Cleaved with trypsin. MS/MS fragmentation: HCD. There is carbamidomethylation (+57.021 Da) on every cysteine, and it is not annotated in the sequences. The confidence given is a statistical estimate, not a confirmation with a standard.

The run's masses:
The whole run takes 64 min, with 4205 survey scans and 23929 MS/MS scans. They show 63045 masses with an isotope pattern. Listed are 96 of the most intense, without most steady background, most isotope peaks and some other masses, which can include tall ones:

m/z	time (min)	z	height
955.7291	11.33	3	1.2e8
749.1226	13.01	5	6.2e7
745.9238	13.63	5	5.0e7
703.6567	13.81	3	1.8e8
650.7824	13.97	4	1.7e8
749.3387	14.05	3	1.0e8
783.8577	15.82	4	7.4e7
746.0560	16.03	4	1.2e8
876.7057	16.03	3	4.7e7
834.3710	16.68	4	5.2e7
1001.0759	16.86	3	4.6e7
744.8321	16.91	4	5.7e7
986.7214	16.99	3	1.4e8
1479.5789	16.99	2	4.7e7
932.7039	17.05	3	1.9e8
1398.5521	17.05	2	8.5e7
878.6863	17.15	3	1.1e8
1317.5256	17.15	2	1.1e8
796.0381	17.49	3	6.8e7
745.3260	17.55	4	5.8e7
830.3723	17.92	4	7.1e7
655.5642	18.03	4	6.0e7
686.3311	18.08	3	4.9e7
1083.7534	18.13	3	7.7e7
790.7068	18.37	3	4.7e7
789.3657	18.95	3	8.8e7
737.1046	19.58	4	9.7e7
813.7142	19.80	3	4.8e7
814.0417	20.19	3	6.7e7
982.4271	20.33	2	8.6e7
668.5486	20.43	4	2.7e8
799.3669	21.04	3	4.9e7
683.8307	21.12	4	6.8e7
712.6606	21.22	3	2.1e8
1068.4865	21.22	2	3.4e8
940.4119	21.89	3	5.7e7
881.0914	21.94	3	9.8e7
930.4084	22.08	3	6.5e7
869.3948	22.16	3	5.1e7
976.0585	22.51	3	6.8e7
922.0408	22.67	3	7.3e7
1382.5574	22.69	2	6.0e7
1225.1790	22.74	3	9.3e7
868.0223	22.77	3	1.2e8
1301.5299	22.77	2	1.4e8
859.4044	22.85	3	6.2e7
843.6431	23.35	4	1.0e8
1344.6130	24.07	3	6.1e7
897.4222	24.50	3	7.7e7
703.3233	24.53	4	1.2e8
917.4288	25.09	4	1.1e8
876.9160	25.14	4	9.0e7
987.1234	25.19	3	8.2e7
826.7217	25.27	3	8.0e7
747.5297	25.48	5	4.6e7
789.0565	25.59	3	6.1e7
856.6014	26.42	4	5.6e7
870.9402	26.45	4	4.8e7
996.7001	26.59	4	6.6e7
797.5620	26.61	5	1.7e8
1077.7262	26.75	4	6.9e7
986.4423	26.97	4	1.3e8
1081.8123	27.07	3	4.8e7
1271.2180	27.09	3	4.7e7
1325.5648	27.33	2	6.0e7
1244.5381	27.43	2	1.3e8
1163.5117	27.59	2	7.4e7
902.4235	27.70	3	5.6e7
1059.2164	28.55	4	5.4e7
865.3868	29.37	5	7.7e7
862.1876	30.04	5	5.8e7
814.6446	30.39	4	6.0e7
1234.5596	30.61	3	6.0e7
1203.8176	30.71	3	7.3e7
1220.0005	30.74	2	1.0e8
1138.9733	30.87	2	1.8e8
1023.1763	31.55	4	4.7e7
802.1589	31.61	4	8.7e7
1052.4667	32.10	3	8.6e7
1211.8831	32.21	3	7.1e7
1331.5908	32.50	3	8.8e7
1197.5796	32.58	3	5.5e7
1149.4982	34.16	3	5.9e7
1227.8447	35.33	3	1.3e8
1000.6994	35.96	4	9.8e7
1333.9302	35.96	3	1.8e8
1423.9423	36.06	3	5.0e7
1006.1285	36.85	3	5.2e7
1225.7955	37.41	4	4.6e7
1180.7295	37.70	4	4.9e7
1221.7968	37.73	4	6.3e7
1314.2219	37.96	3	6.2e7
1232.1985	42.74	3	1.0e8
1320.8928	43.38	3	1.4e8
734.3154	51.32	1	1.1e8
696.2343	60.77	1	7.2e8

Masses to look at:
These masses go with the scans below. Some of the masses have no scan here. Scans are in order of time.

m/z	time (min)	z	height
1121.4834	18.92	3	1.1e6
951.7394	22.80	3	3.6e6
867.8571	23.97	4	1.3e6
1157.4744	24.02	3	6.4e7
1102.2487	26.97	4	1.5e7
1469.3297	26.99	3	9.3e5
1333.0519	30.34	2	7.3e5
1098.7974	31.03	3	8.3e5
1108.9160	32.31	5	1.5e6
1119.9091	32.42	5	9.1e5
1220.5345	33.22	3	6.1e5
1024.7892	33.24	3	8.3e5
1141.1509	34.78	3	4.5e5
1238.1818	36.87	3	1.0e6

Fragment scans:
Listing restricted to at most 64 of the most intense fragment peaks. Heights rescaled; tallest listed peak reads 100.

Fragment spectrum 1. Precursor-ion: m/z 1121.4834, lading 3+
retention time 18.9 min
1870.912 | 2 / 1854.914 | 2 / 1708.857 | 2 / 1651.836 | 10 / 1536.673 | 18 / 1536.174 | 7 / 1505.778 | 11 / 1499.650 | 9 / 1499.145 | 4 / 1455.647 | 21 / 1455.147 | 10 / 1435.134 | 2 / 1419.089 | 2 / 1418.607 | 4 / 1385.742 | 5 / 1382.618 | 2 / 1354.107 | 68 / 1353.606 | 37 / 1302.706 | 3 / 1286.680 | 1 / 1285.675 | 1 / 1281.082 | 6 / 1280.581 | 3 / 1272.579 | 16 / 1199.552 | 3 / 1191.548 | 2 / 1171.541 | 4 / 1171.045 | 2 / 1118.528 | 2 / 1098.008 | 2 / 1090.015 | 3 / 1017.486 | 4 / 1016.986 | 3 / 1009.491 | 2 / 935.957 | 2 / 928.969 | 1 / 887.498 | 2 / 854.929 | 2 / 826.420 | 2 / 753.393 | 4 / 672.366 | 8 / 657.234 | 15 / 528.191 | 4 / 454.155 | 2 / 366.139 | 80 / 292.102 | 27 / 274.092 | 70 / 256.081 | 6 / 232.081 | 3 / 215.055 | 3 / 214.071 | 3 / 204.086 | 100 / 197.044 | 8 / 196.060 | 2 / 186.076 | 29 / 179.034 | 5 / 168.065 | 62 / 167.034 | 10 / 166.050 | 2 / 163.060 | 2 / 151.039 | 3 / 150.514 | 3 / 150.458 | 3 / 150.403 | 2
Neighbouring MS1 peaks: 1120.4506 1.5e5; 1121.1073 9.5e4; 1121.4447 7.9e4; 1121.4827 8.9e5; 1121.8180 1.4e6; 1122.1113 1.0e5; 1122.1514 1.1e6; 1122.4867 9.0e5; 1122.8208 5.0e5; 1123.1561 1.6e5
Peak annotations: none
Candidates, best first: unidentified

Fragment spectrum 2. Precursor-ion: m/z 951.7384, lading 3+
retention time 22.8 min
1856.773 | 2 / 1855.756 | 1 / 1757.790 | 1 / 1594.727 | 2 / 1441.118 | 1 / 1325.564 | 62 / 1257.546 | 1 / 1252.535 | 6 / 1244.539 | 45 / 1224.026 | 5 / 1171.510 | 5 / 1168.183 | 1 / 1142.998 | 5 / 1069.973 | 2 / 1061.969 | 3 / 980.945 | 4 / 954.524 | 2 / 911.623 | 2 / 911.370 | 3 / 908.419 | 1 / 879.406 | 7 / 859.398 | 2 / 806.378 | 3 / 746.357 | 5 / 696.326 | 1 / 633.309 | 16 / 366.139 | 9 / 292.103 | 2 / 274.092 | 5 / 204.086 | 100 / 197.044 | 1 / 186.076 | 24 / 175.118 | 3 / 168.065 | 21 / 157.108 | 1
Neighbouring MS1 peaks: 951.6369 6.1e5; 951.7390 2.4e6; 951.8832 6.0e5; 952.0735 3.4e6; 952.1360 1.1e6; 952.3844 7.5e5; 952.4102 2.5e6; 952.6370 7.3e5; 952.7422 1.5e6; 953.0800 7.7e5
Peak annotations: none
Candidates, best first: none found

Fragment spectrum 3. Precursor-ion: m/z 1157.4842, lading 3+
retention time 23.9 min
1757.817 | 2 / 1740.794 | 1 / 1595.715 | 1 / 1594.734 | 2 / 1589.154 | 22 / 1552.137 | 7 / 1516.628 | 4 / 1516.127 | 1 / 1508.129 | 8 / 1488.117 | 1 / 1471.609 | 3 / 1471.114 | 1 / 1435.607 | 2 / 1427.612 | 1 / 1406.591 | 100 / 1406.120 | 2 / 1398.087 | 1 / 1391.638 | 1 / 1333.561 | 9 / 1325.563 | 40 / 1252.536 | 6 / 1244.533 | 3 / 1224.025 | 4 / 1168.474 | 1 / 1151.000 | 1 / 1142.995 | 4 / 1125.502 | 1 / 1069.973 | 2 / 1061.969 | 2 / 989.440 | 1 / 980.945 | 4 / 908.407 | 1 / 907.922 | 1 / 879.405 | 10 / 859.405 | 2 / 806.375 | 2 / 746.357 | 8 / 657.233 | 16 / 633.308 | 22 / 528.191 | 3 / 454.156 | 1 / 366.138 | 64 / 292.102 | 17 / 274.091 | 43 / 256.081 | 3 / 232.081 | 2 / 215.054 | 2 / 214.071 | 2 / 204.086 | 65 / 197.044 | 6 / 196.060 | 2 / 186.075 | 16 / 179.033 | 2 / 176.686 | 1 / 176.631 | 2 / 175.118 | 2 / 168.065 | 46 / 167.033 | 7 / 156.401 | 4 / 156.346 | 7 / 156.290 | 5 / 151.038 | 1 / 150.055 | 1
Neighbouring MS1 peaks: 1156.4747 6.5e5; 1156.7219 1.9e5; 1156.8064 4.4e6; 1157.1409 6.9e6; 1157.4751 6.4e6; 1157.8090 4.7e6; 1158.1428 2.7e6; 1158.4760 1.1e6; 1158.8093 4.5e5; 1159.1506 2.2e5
Peak annotations: none
Candidates, best first: no confident match

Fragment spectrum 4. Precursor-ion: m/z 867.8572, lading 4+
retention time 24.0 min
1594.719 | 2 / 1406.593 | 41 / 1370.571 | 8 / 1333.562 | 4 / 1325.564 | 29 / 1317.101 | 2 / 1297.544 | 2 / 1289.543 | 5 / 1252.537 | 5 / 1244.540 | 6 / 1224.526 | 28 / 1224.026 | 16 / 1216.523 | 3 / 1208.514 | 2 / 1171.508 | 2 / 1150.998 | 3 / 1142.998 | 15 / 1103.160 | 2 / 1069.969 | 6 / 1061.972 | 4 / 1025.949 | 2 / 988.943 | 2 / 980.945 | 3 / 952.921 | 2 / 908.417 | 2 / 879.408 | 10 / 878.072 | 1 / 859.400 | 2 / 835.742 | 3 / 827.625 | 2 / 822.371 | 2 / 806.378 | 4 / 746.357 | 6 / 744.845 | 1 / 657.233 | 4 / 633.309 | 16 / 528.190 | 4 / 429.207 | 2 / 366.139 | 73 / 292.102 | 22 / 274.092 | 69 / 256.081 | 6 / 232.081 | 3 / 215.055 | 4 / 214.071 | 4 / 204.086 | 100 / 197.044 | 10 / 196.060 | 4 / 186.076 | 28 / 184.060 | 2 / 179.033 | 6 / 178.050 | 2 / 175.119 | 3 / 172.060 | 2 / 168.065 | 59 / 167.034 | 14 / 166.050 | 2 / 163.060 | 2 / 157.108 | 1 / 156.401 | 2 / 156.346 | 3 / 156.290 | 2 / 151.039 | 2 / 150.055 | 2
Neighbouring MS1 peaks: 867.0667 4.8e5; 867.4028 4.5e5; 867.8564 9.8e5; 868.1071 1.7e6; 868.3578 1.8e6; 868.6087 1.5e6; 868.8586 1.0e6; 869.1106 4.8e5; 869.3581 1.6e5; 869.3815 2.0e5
Peak annotations: none
Candidates, best first: not identified

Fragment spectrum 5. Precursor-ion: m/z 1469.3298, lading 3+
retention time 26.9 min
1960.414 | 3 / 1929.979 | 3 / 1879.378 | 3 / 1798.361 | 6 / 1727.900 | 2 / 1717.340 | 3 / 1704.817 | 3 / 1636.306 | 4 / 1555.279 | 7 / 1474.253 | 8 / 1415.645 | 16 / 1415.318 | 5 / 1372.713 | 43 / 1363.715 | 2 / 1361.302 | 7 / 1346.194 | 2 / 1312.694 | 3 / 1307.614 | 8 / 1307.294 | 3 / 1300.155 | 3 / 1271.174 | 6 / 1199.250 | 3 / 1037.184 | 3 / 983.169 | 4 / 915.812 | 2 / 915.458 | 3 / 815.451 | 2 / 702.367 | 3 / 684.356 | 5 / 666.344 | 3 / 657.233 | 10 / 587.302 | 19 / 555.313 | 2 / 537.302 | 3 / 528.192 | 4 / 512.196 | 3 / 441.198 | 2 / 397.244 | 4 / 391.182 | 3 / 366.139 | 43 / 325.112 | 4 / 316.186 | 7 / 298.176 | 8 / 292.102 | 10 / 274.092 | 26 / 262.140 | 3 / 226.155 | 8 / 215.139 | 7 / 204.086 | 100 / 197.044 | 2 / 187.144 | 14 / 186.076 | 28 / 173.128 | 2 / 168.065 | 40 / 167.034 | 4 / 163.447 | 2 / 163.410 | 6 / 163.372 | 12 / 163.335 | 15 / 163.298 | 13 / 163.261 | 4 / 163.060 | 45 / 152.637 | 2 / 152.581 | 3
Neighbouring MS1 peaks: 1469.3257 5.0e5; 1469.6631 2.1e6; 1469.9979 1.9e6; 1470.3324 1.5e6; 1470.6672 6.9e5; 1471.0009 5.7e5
Peak annotations:
* 262.14 = y2
* 391.18 = y3
* 587.30 = y5
* 215.14 = b2
* 316.19 = b3
* 702.37 = b7
* 815.45 = b8
* 298.18 = b3-H2O
* 397.24 = b4-H2O
* 555.31 = b6-H2O
* 684.36 = b7-H2O
* 187.14 = a2
* 168.07 = HexNAc-2H2O
* 186.08 = HexNAc-H2O
* 204.09 = HexNAc
* 366.14 = HexHexNAc
* 528.19 = Hex2HexNAc
* 983.17 = Y2 3+
* 1037.18 = Y3 3+
* 1271.17 = Y0 2+
* 1372.71 = Y1 2+
* 1474.25 = Y2 2+
* 1555.28 = Y3 2+
* 1636.31 = Y4 2+
* 1717.34 = Y5 2+
* 226.16 = internal PK
* 441.20 = internal PVED
Candidates, best first: {"TITVSAELPKPSISSNNSKPVEDK carrying about 1865 Da of N-glycan of unsettled composition": 0.90}

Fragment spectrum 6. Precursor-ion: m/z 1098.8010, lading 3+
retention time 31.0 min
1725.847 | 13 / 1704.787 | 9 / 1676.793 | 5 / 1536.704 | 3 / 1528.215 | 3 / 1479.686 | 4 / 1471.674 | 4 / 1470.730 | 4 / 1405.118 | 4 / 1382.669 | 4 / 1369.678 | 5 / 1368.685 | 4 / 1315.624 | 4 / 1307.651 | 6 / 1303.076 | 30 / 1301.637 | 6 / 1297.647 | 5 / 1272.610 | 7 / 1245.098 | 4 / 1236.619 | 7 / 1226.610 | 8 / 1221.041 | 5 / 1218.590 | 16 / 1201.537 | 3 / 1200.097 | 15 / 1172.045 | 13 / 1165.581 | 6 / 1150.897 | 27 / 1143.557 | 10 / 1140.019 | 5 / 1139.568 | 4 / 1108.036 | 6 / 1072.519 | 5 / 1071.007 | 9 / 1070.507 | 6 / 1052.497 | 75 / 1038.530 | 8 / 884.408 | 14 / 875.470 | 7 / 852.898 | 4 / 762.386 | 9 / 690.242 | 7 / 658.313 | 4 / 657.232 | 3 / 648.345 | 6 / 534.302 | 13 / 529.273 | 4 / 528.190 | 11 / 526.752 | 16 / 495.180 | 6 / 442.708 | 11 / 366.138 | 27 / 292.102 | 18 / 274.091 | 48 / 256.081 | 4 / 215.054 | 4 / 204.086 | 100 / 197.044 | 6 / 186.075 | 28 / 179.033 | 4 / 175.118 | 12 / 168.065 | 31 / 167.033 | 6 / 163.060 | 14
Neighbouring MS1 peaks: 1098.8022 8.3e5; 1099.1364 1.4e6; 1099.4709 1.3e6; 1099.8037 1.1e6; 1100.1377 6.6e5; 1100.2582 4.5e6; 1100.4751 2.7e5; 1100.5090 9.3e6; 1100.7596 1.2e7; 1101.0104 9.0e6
Peak annotations:
* 175.12 = y1
* 534.30 = y4
* 648.35 = y5
* 762.39 = y6
* 875.47 = y7
* 1038.53 = y8
* 1226.61 = y10
* 1297.65 = y11
* 1368.69 = y12
* 1070.51 = y19 2+
* 168.07 = HexNAc-2H2O
* 186.08 = HexNAc-H2O
* 204.09 = HexNAc
* 366.14 = HexHexNAc
* 528.19 = Hex2HexNAc
* 1201.54 = Y0 2+
* 1303.08 = Y1 2+
* 1071.01 = y19 2+ isotope
* 1369.68 = y12 isotope
Candidates, best first: {"M[+15.9949]DPPCTNTTAASTYLNNPYVR, glycosylated (about 892 Da of glycan, composition uncertain)": 0.90}

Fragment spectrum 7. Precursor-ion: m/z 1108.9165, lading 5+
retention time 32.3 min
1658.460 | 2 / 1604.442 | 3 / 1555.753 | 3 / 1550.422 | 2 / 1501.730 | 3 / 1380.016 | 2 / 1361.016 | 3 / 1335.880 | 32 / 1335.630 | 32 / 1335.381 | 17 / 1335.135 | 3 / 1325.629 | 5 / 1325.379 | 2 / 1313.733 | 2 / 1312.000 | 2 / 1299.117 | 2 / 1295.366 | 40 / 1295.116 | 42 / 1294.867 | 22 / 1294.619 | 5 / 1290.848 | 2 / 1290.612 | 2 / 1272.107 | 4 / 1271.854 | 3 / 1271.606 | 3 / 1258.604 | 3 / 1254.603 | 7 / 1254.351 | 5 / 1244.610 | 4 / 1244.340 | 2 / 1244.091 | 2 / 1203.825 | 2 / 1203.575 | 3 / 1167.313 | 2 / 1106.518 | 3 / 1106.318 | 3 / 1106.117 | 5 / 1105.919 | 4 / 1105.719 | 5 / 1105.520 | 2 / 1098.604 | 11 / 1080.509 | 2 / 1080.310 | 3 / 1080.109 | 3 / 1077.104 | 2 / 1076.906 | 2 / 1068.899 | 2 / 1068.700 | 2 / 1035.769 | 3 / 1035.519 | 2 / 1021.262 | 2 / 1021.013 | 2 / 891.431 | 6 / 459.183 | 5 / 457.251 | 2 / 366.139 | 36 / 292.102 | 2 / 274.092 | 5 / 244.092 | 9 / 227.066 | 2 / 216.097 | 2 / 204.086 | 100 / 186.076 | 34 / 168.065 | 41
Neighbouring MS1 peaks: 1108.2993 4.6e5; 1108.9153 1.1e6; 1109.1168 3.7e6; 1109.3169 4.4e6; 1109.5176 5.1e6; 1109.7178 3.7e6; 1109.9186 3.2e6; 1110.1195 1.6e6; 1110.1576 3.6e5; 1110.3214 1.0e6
Peak annotations: none
Candidates, best first: not identified

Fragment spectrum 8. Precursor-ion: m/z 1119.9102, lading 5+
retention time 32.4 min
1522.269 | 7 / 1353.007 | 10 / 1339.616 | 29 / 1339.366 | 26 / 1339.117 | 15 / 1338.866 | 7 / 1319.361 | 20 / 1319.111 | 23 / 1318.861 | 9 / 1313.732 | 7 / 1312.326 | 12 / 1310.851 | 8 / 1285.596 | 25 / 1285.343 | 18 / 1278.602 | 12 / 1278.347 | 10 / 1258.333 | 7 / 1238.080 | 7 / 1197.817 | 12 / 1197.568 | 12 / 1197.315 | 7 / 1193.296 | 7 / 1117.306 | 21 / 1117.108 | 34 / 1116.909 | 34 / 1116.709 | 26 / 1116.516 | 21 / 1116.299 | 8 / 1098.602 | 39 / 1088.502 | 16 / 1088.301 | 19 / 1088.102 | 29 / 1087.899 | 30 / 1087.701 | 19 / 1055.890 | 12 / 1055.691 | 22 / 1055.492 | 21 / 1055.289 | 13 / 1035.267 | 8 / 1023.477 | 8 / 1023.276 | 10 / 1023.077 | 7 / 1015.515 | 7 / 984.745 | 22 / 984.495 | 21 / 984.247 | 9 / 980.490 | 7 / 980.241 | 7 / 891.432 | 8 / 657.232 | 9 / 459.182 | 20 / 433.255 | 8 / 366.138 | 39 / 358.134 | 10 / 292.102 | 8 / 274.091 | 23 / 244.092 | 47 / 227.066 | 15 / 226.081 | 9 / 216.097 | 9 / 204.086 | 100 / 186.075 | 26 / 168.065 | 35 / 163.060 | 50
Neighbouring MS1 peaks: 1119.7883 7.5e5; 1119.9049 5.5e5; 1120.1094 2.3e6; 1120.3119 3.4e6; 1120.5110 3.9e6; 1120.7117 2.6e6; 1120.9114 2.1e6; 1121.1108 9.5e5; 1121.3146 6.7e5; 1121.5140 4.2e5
Peak annotations: none
Candidates, best first: unknown

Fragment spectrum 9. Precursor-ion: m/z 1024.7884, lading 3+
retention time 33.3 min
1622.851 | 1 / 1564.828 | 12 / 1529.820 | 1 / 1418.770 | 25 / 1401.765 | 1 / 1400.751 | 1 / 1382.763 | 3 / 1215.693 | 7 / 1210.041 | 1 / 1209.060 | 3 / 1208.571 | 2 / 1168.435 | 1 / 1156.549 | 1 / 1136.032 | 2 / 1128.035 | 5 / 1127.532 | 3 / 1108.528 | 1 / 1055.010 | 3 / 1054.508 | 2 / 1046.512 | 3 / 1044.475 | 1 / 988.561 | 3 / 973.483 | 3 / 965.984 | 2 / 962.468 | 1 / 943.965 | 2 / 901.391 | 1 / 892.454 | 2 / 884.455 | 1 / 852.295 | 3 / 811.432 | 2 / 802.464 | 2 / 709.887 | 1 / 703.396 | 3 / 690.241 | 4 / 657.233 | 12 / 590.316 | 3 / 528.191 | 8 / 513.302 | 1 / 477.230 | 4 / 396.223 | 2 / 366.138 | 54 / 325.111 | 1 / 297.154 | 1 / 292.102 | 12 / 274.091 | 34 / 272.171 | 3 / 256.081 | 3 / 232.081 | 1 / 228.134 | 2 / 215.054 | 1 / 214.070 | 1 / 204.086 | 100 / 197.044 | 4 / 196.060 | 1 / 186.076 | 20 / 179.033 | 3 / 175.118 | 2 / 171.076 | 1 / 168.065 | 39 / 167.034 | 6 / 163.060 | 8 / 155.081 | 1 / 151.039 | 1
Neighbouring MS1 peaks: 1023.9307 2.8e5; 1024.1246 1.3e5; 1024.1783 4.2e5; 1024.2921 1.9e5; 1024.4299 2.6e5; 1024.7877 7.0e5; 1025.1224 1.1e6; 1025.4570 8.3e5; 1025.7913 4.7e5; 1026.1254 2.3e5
Peak annotations:
* 477.23 = y5
* 590.32 = y6
* 703.40 = y7
* 802.46 = y8
* 988.56 = y10
* 228.13 = b2
* 513.30 = b5
* 297.15 = b3-H2O
* 396.22 = b4-H2O
* 168.07 = HexNAc-2H2O
* 186.08 = HexNAc-H2O
* 204.09 = HexNAc
* 274.09 = NeuAc-H2O
* 292.10 = NeuAc
* 366.14 = HexHexNAc
* 528.19 = Hex2HexNAc
* 657.23 = HexHexNAcNeuAc
* 709.89 = Y1 2+
* 811.43 = Y2 2+
* 884.46 = Y2+Fuc 2+
* 892.45 = Y3 2+
* 973.48 = Y4 2+
* 1054.51 = Y5 2+
* 1215.69 = Y0
* 1418.77 = Y1
* 1564.83 = Y1+Fuc
* 1055.01 = Y5 2+ isotope
Candidates, best first: {"N[+1856.6556]LSVVILGASDK": 0.90}

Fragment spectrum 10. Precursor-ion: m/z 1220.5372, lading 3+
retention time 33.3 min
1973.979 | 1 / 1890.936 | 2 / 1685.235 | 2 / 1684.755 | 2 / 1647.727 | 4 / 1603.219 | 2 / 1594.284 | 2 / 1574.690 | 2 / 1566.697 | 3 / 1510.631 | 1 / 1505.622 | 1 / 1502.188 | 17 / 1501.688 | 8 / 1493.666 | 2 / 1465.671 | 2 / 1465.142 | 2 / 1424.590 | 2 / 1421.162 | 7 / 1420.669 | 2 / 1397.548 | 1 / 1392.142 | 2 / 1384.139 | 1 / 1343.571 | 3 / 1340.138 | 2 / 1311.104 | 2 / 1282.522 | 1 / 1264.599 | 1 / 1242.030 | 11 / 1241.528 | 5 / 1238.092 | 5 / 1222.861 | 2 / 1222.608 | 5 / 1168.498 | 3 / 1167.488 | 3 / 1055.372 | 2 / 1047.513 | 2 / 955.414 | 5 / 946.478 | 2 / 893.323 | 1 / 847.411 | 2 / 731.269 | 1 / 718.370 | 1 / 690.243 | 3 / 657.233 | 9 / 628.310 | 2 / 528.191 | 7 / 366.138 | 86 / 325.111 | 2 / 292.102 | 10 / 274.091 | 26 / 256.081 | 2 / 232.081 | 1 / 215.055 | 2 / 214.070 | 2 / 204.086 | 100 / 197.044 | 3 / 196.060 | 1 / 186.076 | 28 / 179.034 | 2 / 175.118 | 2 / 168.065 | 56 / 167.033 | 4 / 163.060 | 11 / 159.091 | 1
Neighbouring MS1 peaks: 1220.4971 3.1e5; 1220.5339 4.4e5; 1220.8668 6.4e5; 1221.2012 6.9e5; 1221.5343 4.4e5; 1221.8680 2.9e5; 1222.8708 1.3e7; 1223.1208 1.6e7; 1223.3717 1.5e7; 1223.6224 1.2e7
Peak annotations:
* 175.12 = y1
* 718.37 = y6
* 847.41 = y7
* 946.48 = y8
* 168.07 = HexNAc-2H2O
* 186.08 = HexNAc-H2O
* 204.09 = HexNAc
* 366.14 = HexHexNAc
* 528.19 = Hex2HexNAc
* 1047.51 = Y1 2+
* 1311.10 = Y4 2+
* 1392.14 = Y5 2+
* 1890.94 = Y0
Candidates, best first: {"NTSAASTAQLVEATEELR, glycosylated (about 1769 Da of glycan, composition uncertain)": 0.90}

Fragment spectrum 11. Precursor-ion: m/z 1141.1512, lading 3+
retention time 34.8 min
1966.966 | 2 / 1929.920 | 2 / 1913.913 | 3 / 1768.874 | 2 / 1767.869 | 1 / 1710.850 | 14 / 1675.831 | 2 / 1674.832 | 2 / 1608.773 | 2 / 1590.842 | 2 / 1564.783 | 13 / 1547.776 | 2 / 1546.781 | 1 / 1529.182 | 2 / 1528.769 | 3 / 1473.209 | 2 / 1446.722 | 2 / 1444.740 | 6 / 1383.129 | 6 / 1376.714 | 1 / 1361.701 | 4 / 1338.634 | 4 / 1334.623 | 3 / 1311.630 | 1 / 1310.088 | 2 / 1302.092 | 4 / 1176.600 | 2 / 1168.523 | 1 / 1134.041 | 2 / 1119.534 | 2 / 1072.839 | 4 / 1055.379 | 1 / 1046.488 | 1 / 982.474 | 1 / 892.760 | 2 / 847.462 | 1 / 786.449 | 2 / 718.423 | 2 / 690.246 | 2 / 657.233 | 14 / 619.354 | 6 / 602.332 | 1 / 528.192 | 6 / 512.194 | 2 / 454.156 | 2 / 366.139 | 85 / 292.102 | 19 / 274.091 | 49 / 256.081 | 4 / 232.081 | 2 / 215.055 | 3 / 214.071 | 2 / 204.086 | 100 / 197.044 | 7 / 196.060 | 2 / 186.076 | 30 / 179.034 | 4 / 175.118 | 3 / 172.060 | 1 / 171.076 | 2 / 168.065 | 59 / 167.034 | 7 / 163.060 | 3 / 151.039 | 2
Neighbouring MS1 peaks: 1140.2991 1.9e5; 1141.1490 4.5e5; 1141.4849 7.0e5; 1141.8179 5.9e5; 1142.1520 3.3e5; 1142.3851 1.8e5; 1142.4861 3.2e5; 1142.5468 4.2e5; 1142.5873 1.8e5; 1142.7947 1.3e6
Peak annotations:
* 175.12 = y1
* 619.35 = y5
* 718.42 = y6
* 847.46 = y7
* 602.33 = y5-NH3
* 168.07 = HexNAc-2H2O
* 186.08 = HexNAc-H2O
* 204.09 = HexNAc
* 274.09 = NeuAc-H2O
* 292.10 = NeuAc
* 366.14 = HexHexNAc
* 512.19 = HexHexNAcFuc
* 528.19 = Hex2HexNAc
* 657.23 = HexHexNAcNeuAc
* 1046.49 = Y4 2+
* 1361.70 = Y0
* 1564.78 = Y1
* 1710.85 = Y1+Fuc
* 1767.87 = Y2
* 1913.91 = Y2+Fuc
* 1929.92 = Y3
* 1768.87 = Y2 isotope
Candidates, best first: {"N[+2059.7349]ASEIEVPFVTR": 0.90}

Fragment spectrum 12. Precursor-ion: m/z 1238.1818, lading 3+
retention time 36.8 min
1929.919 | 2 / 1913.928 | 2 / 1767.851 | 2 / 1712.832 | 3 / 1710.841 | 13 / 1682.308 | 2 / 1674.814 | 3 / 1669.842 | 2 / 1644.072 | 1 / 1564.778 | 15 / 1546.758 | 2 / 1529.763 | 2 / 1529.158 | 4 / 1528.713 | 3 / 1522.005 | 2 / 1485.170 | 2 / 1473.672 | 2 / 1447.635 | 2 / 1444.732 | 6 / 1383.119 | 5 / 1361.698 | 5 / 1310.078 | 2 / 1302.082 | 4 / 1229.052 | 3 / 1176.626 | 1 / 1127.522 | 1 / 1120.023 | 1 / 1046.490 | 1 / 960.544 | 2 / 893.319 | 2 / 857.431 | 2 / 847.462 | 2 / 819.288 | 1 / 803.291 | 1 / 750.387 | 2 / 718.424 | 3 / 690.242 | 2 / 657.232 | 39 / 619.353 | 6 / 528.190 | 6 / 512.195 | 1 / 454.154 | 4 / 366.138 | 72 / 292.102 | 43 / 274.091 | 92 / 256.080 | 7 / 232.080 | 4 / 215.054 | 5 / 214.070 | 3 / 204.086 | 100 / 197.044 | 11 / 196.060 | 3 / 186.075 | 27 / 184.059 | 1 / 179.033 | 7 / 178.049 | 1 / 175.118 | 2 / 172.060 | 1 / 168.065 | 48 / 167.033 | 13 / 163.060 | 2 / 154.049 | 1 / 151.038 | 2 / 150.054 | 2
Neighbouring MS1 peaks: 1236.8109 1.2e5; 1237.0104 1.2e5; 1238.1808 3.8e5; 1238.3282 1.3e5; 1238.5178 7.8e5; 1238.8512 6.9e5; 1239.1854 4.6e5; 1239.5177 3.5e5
Peak annotations:
* 175.12 = y1
* 619.35 = y5
* 718.42 = y6
* 847.46 = y7
* 960.54 = y8
* 1176.63 = y10
* 168.07 = HexNAc-2H2O
* 186.08 = HexNAc-H2O
* 204.09 = HexNAc
* 274.09 = NeuAc-H2O
* 292.10 = NeuAc
* 366.14 = HexHexNAc
* 512.20 = HexHexNAcFuc
* 528.19 = Hex2HexNAc
* 657.23 = HexHexNAcNeuAc
* 1046.49 = Y4 2+
* 1127.52 = Y5 2+
* 1361.70 = Y0
* 1564.78 = Y1
* 1710.84 = Y1+Fuc
* 1767.85 = Y2
* 1913.93 = Y2+Fuc
* 1929.92 = Y3
Candidates, best first: {"N[+2350.8304]ASEIEVPFVTR": 0.90}

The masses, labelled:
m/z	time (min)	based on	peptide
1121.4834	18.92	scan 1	unknown
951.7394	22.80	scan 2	unknown
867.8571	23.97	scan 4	unknown
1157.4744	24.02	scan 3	unknown
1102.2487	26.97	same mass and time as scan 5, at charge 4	TITVSAELPKPSISSNNSKPVEDK, glycosylated (about 1865 Da of glycan, composition uncertain)
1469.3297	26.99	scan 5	TITVSAELPKPSISSNNSKPVEDK, glycosylated (about 1865 Da of glycan, composition uncertain)
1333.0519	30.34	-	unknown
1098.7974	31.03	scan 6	M[+15.9949]DPPCTNTTAASTYLNNPYVR, glycosylated (about 892 Da of glycan, composition uncertain)
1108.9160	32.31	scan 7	unknown
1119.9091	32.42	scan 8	unknown
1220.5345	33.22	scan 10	NTSAASTAQLVEATEELR carrying about 1769 Da of N-glycan of unsettled composition
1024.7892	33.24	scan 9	N[+1856.6556]LSVVILGASDK
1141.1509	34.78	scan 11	N[+2059.7349]ASEIEVPFVTR
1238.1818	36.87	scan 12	N[+2350.8304]ASEIEVPFVTR